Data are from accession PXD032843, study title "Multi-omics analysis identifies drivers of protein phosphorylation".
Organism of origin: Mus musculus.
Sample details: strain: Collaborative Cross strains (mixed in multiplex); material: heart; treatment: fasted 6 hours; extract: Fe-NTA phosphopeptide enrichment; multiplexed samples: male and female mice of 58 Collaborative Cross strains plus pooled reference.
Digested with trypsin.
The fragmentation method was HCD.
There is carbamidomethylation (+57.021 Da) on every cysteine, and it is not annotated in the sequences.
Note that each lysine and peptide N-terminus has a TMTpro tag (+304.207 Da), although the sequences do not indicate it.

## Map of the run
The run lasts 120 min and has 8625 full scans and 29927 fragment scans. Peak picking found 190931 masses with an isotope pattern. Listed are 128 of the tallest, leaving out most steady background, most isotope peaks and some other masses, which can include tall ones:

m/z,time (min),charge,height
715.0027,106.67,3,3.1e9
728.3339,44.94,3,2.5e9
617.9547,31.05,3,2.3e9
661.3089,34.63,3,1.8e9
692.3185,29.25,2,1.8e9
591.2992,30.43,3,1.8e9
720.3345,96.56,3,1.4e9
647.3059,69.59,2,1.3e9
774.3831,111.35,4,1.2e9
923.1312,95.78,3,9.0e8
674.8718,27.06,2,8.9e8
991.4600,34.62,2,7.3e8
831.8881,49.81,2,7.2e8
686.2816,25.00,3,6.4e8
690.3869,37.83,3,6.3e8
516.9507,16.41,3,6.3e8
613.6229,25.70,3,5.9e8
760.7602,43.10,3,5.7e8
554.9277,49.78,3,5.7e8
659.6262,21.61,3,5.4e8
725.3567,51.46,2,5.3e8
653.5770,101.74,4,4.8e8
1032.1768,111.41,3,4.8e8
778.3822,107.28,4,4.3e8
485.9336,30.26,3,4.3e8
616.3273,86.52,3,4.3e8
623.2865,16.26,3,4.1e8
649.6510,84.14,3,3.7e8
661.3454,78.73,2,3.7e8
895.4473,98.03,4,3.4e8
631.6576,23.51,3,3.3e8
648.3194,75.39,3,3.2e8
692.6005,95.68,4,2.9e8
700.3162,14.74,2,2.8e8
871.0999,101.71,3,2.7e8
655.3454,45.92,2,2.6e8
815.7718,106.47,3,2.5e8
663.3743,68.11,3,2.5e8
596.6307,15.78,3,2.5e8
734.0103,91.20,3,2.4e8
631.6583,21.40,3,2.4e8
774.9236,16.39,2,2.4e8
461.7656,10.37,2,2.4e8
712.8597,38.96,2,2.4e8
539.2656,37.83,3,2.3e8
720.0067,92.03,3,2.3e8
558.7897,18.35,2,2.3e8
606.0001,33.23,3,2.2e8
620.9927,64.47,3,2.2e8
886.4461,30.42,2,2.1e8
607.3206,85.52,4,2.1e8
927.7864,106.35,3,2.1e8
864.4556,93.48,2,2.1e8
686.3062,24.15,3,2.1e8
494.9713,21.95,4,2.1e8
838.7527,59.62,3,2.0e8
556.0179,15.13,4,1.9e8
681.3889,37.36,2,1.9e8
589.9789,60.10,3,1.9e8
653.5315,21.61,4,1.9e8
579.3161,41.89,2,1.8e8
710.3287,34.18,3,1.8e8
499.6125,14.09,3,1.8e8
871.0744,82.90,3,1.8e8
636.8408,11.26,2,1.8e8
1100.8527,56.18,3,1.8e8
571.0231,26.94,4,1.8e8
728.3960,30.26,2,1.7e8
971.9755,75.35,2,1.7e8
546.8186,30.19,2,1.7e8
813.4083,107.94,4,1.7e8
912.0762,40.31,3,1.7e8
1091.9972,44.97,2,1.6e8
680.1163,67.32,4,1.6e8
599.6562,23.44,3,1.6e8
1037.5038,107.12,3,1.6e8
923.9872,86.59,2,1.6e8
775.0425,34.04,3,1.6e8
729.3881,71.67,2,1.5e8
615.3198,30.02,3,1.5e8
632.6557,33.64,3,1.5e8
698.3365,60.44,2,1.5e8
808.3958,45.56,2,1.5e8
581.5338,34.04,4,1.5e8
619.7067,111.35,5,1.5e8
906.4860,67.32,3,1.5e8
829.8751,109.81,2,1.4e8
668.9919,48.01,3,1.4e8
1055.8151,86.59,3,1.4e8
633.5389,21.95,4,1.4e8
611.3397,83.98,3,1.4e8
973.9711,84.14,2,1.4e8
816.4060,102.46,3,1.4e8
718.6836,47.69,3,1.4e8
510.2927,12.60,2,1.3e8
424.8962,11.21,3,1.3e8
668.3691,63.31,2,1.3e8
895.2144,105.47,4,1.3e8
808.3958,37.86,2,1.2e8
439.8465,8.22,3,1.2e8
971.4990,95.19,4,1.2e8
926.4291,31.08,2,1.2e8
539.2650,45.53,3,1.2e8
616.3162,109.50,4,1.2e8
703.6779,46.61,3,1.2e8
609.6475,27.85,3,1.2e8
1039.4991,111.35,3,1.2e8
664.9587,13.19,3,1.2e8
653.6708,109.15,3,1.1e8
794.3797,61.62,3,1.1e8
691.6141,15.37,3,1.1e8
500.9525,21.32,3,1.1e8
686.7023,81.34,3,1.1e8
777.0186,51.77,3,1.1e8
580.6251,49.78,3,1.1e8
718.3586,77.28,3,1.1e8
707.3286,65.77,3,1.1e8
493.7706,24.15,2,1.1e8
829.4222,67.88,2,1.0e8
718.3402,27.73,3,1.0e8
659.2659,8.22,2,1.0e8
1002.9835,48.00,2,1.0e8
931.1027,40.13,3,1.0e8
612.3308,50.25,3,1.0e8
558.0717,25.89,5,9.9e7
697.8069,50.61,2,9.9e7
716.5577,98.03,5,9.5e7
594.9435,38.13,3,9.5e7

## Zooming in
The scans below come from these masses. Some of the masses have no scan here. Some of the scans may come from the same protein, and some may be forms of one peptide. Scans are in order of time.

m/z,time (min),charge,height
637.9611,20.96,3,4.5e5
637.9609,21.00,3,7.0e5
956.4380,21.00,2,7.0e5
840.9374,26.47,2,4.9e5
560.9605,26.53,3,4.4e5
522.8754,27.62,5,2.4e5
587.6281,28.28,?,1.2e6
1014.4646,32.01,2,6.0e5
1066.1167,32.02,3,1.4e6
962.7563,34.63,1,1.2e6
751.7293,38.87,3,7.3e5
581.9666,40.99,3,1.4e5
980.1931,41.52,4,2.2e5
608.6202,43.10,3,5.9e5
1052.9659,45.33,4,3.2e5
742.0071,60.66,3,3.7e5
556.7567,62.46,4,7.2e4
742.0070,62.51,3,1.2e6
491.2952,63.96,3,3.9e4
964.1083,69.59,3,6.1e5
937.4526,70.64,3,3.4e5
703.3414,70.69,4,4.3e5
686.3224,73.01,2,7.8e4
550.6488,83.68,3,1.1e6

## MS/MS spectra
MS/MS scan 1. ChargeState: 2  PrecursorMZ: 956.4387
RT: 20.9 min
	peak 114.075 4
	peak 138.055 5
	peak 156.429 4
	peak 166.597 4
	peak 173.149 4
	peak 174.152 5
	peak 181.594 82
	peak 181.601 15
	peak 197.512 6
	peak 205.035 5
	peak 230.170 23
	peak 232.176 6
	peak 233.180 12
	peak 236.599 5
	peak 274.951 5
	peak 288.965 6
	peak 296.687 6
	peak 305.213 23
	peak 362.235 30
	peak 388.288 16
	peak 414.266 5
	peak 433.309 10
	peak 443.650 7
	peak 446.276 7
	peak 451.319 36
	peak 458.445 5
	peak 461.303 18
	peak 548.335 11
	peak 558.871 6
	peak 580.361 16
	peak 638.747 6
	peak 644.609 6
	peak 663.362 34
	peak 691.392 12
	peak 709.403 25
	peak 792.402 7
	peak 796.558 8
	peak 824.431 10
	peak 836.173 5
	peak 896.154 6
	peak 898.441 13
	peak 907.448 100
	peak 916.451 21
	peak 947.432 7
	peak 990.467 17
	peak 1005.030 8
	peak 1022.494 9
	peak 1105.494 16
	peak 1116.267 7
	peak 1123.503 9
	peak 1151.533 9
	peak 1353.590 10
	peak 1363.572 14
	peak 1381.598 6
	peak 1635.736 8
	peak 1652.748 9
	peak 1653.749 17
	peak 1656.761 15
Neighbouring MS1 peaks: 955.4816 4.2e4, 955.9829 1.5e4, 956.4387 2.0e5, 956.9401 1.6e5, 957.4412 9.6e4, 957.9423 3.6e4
Top hit: GVSDEDT[Phospho]DEEK (very high)
Protein: Rab GTPase-activating protein 1 (Rabgap1, A2AWA9)
Identified fragments: cleaved tag (305.213); b(1) (362.235); a(2) (433.309); y(1) (451.319); b(2) (461.303); b(3) (548.335); y(2) (580.361); b(4) (663.362); y(3)-H2O (691.392); y(3) (709.403); b(5) (792.402); y(4) (824.431); precursor-H2O^2 (947.432); b(7)-H3PO4 (990.467); y(6)-H3PO4 (1022.494); b(8)-H3PO4 (1105.494); y(7)-H3PO4 (1151.533); y(9)-H3PO4 (1353.590); b(10)-H3PO4 (1363.572)

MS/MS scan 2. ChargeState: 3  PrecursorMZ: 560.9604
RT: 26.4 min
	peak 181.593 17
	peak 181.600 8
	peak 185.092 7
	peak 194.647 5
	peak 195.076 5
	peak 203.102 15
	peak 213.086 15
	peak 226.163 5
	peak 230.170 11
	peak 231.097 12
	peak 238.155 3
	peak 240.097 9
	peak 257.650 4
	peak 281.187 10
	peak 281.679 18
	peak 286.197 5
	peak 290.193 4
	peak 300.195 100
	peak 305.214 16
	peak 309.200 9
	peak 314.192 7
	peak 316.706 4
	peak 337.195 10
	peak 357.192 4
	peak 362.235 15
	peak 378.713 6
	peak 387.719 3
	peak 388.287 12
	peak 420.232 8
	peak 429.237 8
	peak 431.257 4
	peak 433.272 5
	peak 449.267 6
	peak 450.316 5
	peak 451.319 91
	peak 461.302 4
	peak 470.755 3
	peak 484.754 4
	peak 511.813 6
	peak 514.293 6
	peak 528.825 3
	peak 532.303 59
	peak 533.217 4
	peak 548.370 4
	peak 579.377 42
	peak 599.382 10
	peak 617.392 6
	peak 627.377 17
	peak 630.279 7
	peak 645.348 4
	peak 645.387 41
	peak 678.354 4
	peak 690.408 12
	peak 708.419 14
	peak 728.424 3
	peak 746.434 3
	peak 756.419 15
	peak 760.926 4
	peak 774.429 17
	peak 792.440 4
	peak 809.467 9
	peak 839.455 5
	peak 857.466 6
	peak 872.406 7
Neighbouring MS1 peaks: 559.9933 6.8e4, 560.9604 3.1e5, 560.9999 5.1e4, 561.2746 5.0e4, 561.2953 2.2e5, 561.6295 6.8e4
Top hit: GST[Phospho]IETEQK (high)
Protein: Protein enabled homolog (Enah, Q03173)
Identified fragments: ET-CO internal (203.102); ET-H2O internal (213.086); y(1)^2 (226.163); ET internal (231.097); y(2)-NH3^2 (281.679); y(2)^2 (290.193); cleaved tag (305.214); b(1) (362.235); b(2)-H2O (431.257); b(2) (449.267); y(1) (451.319); b(3)-H3PO4 (532.303); y(2) (579.377); b(3) (630.279); b(4)-H3PO4 (645.387); y(3)-H2O (690.408); y(3) (708.419); b(5)-H3PO4 (774.429); y(4)-NH3 (792.440); y(4) (809.467); b(5) (872.406)

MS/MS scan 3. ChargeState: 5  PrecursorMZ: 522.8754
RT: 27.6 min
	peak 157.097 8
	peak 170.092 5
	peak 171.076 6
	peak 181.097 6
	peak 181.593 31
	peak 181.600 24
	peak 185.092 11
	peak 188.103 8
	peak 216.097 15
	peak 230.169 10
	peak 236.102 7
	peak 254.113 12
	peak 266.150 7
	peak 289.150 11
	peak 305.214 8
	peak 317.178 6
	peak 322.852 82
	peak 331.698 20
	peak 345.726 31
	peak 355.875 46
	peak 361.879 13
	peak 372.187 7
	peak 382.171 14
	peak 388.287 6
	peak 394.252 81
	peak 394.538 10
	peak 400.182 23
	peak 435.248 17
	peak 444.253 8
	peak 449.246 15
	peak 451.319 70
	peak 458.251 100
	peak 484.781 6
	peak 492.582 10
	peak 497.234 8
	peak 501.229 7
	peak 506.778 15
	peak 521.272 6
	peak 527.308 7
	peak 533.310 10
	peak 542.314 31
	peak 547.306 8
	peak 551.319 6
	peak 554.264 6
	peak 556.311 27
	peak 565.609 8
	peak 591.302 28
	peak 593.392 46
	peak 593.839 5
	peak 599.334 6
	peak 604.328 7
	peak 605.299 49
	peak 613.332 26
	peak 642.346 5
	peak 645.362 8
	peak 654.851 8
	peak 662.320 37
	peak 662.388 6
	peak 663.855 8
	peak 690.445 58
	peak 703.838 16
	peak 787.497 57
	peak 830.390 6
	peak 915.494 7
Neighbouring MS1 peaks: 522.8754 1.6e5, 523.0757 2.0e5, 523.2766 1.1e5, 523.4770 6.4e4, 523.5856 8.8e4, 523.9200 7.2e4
Top hit: NSRPSS[Phospho]PVNTPSSQPPAAK (moderate) or NSRPS[Phospho]SPVNTPSSQPPAAK (very low)
The peaks do not settle the modification site.
Protein: Protein enabled homolog (Enah, Q03173)
Identified fragments (top candidate): PS-CO internal (157.097); PS internal (185.092); NT-CO internal (188.103); NT internal (216.097); PPA internal (266.150); cleaved tag (305.214); b(3)^2 (331.698); y(4)^2 (345.726); y(5)^2 (394.252); NTPS internal (400.182); y(1) (451.319); b(6)-H3PO4^2 (458.251); PSSQP internal (497.234); b(7)-H3PO4^2 (506.778); b(8)-H3PO4^2 (556.311); y(3) (593.392); y(9)^2 (593.839); b(8)^2 (605.299); b(9)-H3PO4^2 (613.332); b(3)-NH3 (645.362); b(9)^2 (662.320); b(3) (662.388); b(10)-H3PO4^2 (663.855); y(4) (690.445); b(10)-H2O^2 (703.838); y(5) (787.497); b(6)-H3PO4 (915.494)

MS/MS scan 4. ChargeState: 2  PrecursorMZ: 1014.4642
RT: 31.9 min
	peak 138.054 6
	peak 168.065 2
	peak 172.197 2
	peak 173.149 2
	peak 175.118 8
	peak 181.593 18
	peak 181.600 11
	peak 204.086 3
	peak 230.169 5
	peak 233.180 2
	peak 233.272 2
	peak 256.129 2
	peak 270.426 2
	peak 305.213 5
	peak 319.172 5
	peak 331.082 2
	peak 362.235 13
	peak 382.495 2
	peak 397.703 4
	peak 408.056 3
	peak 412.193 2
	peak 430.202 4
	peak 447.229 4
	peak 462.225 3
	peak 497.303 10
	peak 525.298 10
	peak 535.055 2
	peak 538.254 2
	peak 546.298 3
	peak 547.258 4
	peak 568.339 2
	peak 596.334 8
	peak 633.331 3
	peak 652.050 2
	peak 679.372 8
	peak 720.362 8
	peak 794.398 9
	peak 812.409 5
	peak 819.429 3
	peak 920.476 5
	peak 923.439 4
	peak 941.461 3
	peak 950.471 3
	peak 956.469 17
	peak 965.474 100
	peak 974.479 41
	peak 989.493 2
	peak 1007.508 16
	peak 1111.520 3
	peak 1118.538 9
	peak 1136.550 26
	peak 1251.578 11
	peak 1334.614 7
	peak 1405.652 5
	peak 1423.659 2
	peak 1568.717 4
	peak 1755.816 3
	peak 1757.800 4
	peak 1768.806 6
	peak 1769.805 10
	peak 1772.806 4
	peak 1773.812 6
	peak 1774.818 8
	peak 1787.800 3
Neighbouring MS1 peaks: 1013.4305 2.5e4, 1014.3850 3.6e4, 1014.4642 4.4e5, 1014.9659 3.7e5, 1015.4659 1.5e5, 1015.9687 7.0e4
Top hit: GYAT[Phospho]DESTVSSVQGSR (very high)
Protein: RNA-binding protein FXR1 (Fxr1, Q61584)
Identified fragments: y(1) (175.118); cleaved tag (305.213); y(3) (319.172); b(1) (362.235); y(4)-NH3 (430.202); y(4) (447.229); a(2) (497.303); b(2) (525.298); y(5) (546.298); a(3) (568.339); b(3) (596.334); y(6) (633.331); b(4)-H3PO4 (679.372); y(7) (720.362); b(5)-H3PO4 (794.398); y(8) (819.429); y(9) (920.476); b(6)-H3PO4 (923.439); precursor-H3PO4^2 (965.474); y(10)-H2O (989.493); y(10) (1007.508); b(8)-H3PO4 (1111.520); y(11)-H2O (1118.538); y(11) (1136.550); y(12) (1251.578); y(13)-H3PO4 (1334.614); y(14)-H3PO4 (1405.652); y(15)-H3PO4 (1568.717); b(15)-H3PO4 (1755.816)

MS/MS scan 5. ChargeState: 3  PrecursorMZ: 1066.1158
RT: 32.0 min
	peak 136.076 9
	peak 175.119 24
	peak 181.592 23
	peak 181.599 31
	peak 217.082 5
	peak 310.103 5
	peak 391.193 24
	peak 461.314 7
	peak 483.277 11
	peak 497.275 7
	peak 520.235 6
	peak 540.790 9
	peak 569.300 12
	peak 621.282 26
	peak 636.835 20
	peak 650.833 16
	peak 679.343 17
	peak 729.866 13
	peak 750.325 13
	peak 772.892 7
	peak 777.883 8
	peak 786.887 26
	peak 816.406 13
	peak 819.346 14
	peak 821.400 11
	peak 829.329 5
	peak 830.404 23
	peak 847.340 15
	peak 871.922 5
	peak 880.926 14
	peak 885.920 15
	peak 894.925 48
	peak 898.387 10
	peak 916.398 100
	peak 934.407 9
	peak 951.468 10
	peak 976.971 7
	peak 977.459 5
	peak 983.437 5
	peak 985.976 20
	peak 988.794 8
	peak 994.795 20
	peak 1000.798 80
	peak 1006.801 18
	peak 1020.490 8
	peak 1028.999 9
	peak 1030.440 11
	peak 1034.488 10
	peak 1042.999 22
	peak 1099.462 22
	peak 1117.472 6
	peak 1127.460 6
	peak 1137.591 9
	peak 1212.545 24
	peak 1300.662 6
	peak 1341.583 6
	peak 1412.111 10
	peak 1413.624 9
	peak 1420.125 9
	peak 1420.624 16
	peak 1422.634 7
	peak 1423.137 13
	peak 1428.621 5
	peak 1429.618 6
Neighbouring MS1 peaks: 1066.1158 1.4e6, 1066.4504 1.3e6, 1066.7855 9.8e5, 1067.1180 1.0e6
Top hit: RGPNYTSGYGTNSELS[Phospho]NPS[Phospho]ETESER (moderate) or RGPNYTSGYGTNS[Phospho]ELSNPS[Phospho]ETESER (very low)
The peaks do not settle the modification site.
Protein: RNA-binding protein FXR1 (Fxr1, Q61584)
Identified fragments (top candidate): imm Y (136.076); y(1) (175.119); SE internal (217.082); y(3) (391.193); b(1) (461.314); b(6)^2 (497.275); y(4) (520.235); b(7)^2 (540.790); b(8)^2 (569.300); y(5) (621.282); b(9)^2 (650.833); b(10)^2 (679.343); b(11)^2 (729.866); y(6) (750.325); b(12)-H2O^2 (777.883); b(12)^2 (786.887); y(7)-H3PO4 (819.346); b(13)-H2O^2 (821.400); b(13)^2 (830.404); b(14)-H2O^2 (885.920); b(14)^2 (894.925); y(8)-H3PO4 (916.398); b(15)^2 (951.468); b(16)-H3PO4^2 (985.976); y(9)-H3PO4 (1030.440); b(17)-H3PO4^2 (1042.999); b(8) (1137.591); b(9) (1300.662)

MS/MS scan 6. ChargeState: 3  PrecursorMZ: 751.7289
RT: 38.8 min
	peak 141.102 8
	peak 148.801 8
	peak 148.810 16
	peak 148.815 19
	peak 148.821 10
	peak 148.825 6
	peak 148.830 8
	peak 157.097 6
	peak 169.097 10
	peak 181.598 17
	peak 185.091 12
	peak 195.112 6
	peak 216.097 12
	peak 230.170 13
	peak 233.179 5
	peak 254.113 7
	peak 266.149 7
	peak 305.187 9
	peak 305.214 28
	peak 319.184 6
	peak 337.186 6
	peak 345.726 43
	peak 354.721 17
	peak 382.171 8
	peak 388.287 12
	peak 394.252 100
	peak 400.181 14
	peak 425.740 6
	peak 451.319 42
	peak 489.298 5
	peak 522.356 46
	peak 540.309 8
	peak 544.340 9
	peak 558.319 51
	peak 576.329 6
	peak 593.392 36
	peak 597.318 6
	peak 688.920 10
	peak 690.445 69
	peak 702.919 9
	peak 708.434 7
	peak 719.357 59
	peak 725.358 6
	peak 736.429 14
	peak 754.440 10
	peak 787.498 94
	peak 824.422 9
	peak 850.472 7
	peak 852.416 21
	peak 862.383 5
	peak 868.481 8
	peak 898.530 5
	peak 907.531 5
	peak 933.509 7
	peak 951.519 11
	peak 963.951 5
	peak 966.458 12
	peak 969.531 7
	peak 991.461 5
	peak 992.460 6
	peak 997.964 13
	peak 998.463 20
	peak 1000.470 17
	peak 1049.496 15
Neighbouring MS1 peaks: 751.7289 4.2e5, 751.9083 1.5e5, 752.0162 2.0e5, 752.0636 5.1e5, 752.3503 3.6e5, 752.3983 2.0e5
Top hit: PSS[Phospho]PVNTPSSQPPAAK (very high)
Protein: Protein enabled homolog (Enah, Q03173)
Identified fragments: PA-CO internal (141.102); PS-CO internal (157.097); PA internal (169.097); PS internal (185.091); PP internal (195.112); NT internal (216.097); PPA internal (266.149); cleaved tag (305.214); PPAA internal (337.186); y(4)^2 (345.726); y(5)^2 (394.252); NTPS internal (400.181); y(1) (451.319); b(2) (489.298); y(2) (522.356); b(3)-H3PO4 (558.319); y(3) (593.392); y(4) (690.445); b(5)-H3PO4 (754.440); y(5) (787.498); a(5) (824.422); b(5) (852.416); b(6)-H3PO4 (868.481); y(6)-NH3 (898.530); b(6) (966.458); b(7)-H3PO4 (969.531); b(7)-H2O (1049.496)

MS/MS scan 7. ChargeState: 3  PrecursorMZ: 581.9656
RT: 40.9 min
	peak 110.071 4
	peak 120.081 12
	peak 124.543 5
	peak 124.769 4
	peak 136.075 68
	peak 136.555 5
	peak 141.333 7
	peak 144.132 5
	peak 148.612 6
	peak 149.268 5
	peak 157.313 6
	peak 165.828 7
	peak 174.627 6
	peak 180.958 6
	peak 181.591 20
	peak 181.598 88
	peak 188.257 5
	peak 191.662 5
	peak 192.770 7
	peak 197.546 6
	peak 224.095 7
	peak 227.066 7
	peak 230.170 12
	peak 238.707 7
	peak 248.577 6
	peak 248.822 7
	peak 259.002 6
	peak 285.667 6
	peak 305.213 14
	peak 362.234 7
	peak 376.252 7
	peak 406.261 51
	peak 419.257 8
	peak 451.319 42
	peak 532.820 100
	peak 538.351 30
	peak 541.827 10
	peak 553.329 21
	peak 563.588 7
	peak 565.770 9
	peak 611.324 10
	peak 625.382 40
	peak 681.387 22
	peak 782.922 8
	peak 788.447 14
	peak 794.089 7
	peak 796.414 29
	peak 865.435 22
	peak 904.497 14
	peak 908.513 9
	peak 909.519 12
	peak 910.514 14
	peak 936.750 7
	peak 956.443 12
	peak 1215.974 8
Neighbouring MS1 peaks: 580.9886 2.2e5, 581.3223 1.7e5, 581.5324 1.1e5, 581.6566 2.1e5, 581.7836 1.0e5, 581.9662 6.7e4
Top hit: TFQDCYSSK (very high)
Protein: Enoyl-CoA hydratase, mitochondrial (Echs1, Q8BH95)
Identified fragments: imm F (120.081); imm Y (136.075); cleaved tag (305.213); b(1) (406.261); y(1) (451.319); y(2) (538.351); b(2) (553.329); y(3) (625.382); b(3) (681.387); y(4) (788.447); b(4) (796.414); b(5) (956.443)

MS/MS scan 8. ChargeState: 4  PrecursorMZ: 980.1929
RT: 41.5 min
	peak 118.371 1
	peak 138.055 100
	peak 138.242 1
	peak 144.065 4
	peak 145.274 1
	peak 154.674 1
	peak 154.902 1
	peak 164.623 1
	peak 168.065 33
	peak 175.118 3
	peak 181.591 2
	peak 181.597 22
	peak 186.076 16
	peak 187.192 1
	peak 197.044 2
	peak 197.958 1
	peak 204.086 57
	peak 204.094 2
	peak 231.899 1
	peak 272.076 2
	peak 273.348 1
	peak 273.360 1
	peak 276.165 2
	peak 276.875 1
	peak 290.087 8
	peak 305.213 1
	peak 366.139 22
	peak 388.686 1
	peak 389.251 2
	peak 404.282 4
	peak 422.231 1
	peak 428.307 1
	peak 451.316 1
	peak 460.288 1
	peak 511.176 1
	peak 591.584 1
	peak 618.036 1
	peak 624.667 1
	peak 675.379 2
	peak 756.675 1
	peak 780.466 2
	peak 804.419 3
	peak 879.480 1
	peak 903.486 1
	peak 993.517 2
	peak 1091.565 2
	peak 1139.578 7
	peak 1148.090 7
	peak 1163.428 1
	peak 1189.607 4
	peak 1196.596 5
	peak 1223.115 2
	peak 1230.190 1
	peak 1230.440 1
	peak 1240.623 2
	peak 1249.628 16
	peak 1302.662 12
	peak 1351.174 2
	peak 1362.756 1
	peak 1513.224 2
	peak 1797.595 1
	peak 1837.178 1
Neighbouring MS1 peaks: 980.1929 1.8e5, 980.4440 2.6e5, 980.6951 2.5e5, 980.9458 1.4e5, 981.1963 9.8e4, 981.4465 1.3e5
Top hit: VNASTTDPNSTVEQSALTR and an N-glycan of composition HexNAc4Hex5 (+1622.582 Da), position not fixed by the fragments (high)
Protein: Laminin subunit beta-1 (Lamb1, P02469)
Identified fragments: HexNAc fragment (138.055); HexNAc fragment (144.065); HexNAc-2H2O (168.065); y(1) (175.118); HexNAc-H2O (186.076); HexNAc (204.086); y(2) (276.165); cleaved tag (305.213); HexHexNAc (366.139); y(3) (389.251); b(1) (404.282); y(4) (460.288); y(6) (675.379); y(7) (804.419); y(8) (903.486); b(7) (993.517); y(10) (1091.565); Y0^2 (1148.090); Y1^2 (1249.628); y(12) (1302.662); Y2^2 (1351.174); Y4^2 (1513.224)

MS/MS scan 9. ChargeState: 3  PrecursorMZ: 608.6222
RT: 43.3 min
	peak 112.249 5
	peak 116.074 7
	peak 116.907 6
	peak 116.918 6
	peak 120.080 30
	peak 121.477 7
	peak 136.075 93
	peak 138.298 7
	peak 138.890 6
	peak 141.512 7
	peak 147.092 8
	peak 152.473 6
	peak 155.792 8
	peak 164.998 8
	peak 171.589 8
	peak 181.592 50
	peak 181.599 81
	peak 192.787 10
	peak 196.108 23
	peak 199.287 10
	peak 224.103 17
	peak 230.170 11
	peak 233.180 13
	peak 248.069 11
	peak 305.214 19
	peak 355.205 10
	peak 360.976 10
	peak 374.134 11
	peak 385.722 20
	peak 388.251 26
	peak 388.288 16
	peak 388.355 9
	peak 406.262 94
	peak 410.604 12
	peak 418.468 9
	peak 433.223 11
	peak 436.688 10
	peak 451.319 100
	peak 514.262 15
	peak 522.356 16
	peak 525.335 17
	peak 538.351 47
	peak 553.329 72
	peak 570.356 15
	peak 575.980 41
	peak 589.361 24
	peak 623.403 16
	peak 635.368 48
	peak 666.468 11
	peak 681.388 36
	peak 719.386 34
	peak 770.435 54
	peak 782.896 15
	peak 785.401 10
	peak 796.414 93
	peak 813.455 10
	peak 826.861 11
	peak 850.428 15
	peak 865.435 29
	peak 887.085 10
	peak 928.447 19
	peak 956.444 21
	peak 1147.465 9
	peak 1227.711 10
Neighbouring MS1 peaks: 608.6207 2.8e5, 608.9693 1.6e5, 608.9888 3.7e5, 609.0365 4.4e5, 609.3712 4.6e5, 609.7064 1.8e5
Compared with scan 7, this peptide measures about 79.97 Da heavier. Recurring here: that scan's b(1), b(2), b(3), b(4), b(5), y(1) and y(2).
Top hit: TFQDCYS[Phospho]SK (very high)
Protein: Enoyl-CoA hydratase, mitochondrial (Echs1, Q8BH95)
Identified fragments: imm F (120.080); imm Y (136.075); cleaved tag (305.214); y(4)-H3PO4^2 (385.722); b(1) (406.262); y(1) (451.319); a(2) (525.335); y(2) (538.351); b(2) (553.329); b(3) (681.388); y(4)-H3PO4 (770.435); b(4) (796.414); a(5) (928.447); b(5) (956.444)

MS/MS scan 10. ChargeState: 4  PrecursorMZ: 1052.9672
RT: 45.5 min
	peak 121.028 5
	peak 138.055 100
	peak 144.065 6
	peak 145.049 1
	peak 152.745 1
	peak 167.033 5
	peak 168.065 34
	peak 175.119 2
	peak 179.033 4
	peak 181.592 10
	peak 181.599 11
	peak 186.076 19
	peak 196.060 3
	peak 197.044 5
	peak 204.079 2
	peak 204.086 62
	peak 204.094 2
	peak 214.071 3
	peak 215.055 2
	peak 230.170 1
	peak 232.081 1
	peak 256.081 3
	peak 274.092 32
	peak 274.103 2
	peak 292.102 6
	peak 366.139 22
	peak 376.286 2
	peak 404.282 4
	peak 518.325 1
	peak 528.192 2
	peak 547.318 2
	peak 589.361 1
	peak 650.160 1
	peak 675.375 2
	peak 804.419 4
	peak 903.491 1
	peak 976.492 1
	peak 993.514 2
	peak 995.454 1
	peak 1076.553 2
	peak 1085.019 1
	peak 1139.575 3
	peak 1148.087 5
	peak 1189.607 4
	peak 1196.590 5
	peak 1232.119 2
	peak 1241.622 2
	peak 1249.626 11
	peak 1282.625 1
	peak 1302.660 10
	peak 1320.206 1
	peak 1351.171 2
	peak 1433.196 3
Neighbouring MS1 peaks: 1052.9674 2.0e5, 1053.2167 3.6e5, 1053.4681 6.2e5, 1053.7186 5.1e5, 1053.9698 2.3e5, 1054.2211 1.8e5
Top hit: VNASTTDPNSTVEQSALTR with an N-glycan of composition HexNAc4Hex5NeuAc1 (+1913.677 Da) (unlocalised) (high)
Protein: Laminin subunit beta-1 (Lamb1, P02469)
Identified fragments: HexNAc fragment (138.055); HexNAc fragment (144.065); HexNAc-2H2O (168.065); y(1) (175.119); HexNAc-H2O (186.076); HexNAc (204.086); NeuAc-H2O (274.092); NeuAc (292.102); HexHexNAc (366.139); a(1) (376.286); b(1) (404.282); b(2) (518.325); Hex2HexNAc (528.192); y(5) (547.318); b(3) (589.361); y(6) (675.375); y(7) (804.419); y(8) (903.491); b(7)-NH3 (976.492); b(7) (993.514); Y0^2 (1148.087); Y1^2 (1249.626); y(12) (1302.660); Y2^2 (1351.171)

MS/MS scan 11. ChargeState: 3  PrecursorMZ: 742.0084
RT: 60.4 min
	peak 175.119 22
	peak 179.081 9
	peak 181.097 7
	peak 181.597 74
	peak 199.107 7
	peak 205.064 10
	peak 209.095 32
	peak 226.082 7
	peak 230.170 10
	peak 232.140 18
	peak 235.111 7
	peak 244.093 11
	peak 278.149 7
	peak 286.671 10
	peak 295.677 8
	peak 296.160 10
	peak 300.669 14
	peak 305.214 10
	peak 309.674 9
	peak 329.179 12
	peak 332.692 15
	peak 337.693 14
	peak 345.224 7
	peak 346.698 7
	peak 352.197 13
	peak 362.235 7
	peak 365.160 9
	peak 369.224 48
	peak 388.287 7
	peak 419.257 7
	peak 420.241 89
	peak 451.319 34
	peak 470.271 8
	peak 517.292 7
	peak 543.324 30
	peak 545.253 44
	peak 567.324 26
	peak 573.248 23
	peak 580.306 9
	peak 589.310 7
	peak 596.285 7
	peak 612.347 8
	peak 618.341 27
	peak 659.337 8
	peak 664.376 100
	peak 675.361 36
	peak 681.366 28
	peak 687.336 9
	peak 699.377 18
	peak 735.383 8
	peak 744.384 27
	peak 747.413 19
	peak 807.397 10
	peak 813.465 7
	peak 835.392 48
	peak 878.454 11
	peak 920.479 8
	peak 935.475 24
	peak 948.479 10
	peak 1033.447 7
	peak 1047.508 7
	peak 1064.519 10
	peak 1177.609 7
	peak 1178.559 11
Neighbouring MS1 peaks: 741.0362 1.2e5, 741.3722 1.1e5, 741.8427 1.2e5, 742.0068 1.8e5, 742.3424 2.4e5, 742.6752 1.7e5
Top hit: DPTGCLNEGMT[Phospho]PPTPPR (very high)
Protein: Kalirin (Kalrn, A2CG49)
Identified fragments: y(1) (175.119); PT-H2O internal (181.097); PT internal (199.107); NE-H2O internal (226.082); NE internal (244.093); PPT-H2O internal (278.149); PPT internal (296.160); cleaved tag (305.214); y(6)^2 (332.692); y(3)-NH3 (352.197); y(3) (369.224); b(1) (420.241); y(4) (470.271); b(2) (517.292); y(5) (567.324); b(3) (618.341); y(6) (664.376); b(4) (675.361); y(7)-H3PO4 (747.413); a(5) (807.397); b(5) (835.392); y(8)-H3PO4 (878.454); a(6) (920.479); y(9)-H3PO4 (935.475); b(6) (948.479); y(9) (1033.447); y(10)-H3PO4 (1064.519); y(11)-H3PO4 (1178.559)

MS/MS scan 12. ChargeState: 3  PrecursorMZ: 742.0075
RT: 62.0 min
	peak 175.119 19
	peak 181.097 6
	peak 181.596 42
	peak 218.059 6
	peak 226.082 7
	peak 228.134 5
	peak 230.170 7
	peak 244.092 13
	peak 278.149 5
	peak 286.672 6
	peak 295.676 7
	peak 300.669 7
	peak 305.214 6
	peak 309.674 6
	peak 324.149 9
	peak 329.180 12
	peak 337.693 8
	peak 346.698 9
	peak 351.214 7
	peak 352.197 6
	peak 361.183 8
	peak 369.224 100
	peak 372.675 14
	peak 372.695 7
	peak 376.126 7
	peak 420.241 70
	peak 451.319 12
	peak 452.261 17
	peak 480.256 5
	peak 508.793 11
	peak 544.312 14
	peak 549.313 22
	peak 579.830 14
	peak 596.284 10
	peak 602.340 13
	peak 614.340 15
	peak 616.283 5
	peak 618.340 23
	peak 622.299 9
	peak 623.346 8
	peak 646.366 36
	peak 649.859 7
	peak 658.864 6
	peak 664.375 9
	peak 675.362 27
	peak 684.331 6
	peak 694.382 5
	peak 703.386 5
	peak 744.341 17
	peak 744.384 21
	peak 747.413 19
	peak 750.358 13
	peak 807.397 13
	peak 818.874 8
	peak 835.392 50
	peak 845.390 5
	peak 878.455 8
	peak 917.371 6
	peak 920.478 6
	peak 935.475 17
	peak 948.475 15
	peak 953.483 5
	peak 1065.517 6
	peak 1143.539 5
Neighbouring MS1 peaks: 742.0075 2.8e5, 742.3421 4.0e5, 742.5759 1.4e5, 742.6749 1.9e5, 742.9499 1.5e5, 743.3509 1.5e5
The same precursor as scan 11, but 2 min later. A modification may sit on another residue here, which would move the fragments between the two sites. Shared peaks include scan 11's b(1), b(3), b(4), b(5), b(6), y(1) and y(3).
Top hit: DPTGCLNEGMTPPT[Phospho]PPR (very high)
Protein: Kalirin (Kalrn, A2CG49)
Identified fragments: y(1) (175.119); GC internal (218.059); NE-H2O internal (226.082); LN internal (228.134); NE internal (244.092); cleaved tag (305.214); y(5)^2 (324.149); y(3)-H2O (351.214); y(3)-NH3 (352.197); y(3) (369.224); y(6)^2 (372.675); PPT[Phospho] internal (376.126); b(1) (420.241); y(4)-H3PO4 (452.261); y(5)-H3PO4 (549.313); b(3) (618.340); y(6)-H3PO4 (646.366); b(4) (675.362); y(6) (744.341); y(7)-H3PO4 (747.413); a(5) (807.397); b(5) (835.392); y(7) (845.390); y(8)-H3PO4 (878.455); a(6) (920.478); y(9)-H3PO4 (935.475); b(6) (948.475)

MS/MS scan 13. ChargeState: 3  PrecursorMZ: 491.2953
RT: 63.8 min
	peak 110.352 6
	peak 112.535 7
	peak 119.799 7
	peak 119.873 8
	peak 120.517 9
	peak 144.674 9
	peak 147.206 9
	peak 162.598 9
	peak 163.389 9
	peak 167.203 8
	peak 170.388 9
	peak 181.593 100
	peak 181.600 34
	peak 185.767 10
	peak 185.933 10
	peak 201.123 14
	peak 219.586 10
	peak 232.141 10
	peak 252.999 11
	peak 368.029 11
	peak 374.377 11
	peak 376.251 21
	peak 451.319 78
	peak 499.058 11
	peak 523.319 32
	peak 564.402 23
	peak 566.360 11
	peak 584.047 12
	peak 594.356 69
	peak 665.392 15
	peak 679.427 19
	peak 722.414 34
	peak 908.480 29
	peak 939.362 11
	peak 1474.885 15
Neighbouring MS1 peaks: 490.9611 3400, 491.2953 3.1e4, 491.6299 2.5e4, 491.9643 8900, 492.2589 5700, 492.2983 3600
Top hit: AFAAGADIK (very high)
Protein: Enoyl-CoA hydratase, mitochondrial (Echs1, Q8BH95)
Identified fragments: b(1) (376.251); y(1) (451.319); b(2) (523.319); y(2) (564.402); a(3) (566.360); b(3) (594.356); b(4) (665.392); y(3) (679.427); b(5) (722.414); b(7) (908.480)

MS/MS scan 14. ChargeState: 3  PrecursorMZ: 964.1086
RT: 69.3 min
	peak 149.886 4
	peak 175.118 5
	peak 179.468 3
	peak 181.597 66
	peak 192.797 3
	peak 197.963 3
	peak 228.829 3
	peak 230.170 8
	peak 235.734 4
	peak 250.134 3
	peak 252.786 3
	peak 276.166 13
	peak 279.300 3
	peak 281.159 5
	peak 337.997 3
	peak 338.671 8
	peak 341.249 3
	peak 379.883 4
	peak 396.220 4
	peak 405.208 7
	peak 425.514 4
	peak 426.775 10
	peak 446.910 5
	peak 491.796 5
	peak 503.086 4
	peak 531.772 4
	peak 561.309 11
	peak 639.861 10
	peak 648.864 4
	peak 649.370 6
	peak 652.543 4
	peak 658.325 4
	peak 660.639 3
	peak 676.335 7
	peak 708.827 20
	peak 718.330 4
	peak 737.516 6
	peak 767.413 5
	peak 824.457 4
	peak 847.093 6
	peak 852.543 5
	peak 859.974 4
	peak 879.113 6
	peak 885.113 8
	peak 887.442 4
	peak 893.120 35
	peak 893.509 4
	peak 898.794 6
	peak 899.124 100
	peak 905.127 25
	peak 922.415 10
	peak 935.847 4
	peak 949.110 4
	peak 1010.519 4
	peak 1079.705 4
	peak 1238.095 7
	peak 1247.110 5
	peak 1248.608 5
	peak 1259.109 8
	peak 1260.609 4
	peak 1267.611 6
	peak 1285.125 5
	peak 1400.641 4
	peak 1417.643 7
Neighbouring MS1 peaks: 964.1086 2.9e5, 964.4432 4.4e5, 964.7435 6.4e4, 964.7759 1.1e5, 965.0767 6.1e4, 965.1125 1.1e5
Top hit: KDELS[Phospho]DWS[Phospho]LAGEDDRETR (high)
Protein: RNA-binding protein FXR1 (Fxr1, Q61584)
Identified fragments: y(1) (175.118); y(2) (276.166); y(4)^2 (281.159); y(5)^2 (338.671); y(3) (405.208); b(2)^2 (426.775); y(4) (561.309); b(6)-H3PO4^2 (639.861); y(5)-H2O (658.325); y(5) (676.335); y(12)-H3PO4^2 (708.827); b(1) (737.516); b(2) (852.543)

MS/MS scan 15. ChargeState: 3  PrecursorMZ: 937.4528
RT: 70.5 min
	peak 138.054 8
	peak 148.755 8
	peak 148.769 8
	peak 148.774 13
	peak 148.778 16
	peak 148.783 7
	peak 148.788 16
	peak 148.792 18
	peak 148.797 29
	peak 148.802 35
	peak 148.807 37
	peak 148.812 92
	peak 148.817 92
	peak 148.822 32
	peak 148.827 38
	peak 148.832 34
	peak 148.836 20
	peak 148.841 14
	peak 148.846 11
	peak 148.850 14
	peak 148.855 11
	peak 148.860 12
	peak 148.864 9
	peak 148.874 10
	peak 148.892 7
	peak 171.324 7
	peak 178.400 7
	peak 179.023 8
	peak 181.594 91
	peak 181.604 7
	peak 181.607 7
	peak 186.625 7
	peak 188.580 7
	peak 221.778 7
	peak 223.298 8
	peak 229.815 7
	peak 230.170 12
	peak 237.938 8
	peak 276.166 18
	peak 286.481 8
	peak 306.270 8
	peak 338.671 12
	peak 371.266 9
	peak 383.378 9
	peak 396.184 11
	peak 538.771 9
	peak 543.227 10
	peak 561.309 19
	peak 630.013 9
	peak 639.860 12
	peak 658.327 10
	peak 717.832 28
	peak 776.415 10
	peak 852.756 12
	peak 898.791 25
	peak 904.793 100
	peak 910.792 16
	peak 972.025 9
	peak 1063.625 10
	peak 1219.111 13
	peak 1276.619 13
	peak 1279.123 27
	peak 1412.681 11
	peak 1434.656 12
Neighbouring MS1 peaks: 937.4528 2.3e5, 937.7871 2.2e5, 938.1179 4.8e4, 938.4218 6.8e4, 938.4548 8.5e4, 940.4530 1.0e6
Compared with scan 14, this peptide measures about 79.97 Da lighter. Shared peaks include scan 14's y(2), y(4) and y(5)^2.
Top hit: KDELS[Phospho]DWSLAGEDDRETR (high)
Protein: RNA-binding protein FXR1 (Fxr1, Q61584)
Identified fragments: y(2) (276.166); y(5)^2 (338.671); y(6)^2 (396.184); y(4) (561.309); b(6)-H3PO4^2 (639.860); y(5)-H2O (658.327); y(12)^2 (717.832); b(8)-H3PO4^2 (776.415); precursor-H3PO4^3 (904.793); b(16)-H3PO4^2 (1219.111); y(12) (1434.656)

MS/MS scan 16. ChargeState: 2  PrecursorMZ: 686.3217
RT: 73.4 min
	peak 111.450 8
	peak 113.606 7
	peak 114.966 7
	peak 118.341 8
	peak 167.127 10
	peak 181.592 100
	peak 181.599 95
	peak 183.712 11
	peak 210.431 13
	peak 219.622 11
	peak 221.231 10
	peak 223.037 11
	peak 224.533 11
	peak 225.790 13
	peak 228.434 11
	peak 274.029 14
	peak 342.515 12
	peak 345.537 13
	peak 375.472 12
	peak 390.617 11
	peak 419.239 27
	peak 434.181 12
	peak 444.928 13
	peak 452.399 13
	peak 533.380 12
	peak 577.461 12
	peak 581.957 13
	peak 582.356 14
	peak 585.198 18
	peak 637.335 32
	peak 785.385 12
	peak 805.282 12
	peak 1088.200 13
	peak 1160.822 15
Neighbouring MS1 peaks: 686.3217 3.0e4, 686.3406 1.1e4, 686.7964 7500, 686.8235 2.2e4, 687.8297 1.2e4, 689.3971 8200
Top hit: not identified

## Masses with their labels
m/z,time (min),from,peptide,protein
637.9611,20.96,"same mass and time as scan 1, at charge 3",GVSDEDT[Phospho]DEEK,Rabgap1
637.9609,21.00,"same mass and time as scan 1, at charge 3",GVSDEDT[Phospho]DEEK,Rabgap1
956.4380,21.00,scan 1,GVSDEDT[Phospho]DEEK,Rabgap1
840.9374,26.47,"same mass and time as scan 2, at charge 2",GST[Phospho]IETEQK,Enah
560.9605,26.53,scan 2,GST[Phospho]IETEQK,Enah
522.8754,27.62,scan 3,NSRPSS[Phospho]PVNTPSSQPPAAK (site uncertain),Enah
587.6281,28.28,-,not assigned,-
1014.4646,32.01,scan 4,GYAT[Phospho]DESTVSSVQGSR,Fxr1
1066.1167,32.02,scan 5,RGPNYTSGYGTNSELS[Phospho]NPS[Phospho]ETESER (site uncertain),Fxr1
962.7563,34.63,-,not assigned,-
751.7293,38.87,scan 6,PSS[Phospho]PVNTPSSQPPAAK,Enah
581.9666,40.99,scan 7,TFQDCYSSK,Echs1
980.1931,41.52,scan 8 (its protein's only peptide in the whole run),"VNASTTDPNSTVEQSALTR and an N-glycan of composition HexNAc4Hex5 (+1622.582 Da), position not fixed by the fragments",Lamb1 (rests on one peptide)
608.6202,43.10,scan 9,TFQDCYS[Phospho]SK,Echs1
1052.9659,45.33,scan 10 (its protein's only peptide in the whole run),VNASTTDPNSTVEQSALTR with an N-glycan of composition HexNAc4Hex5NeuAc1 (+1913.677 Da) (unlocalised),Lamb1 (rests on one peptide)
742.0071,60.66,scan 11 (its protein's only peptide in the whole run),DPTGCLNEGMT[Phospho]PPTPPR,Kalrn (rests on one peptide)
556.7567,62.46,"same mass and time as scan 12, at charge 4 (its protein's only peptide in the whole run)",DPTGCLNEGMTPPT[Phospho]PPR,Kalrn (rests on one peptide)
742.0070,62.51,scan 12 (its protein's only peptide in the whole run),DPTGCLNEGMTPPT[Phospho]PPR,Kalrn (rests on one peptide)
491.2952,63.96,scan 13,AFAAGADIK,Echs1
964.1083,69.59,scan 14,KDELS[Phospho]DWS[Phospho]LAGEDDRETR,Fxr1
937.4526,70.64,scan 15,KDELS[Phospho]DWSLAGEDDRETR,Fxr1
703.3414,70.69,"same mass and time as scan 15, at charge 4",KDELS[Phospho]DWSLAGEDDRETR,Fxr1
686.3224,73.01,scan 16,not assigned,-
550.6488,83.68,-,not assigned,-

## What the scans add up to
- Scans 2, 3 and 6: 3 peptides of Protein enabled homolog (Enah, Q03173). These scans cover residues 350-368 and 694-702 of its 802 residues.
- Scans 4, 5, 14 and 15: 3 peptides of RNA-binding protein FXR1 (Fxr1, Q61584). These scans cover residues 395-410 and 420-462 of its 677 residues.
- Scans 7, 9 and 13: 2 peptides of Enoyl-CoA hydratase, mitochondrial (Echs1, Q8BH95). These scans cover residues 93-101 and 107-115 of its 290 residues.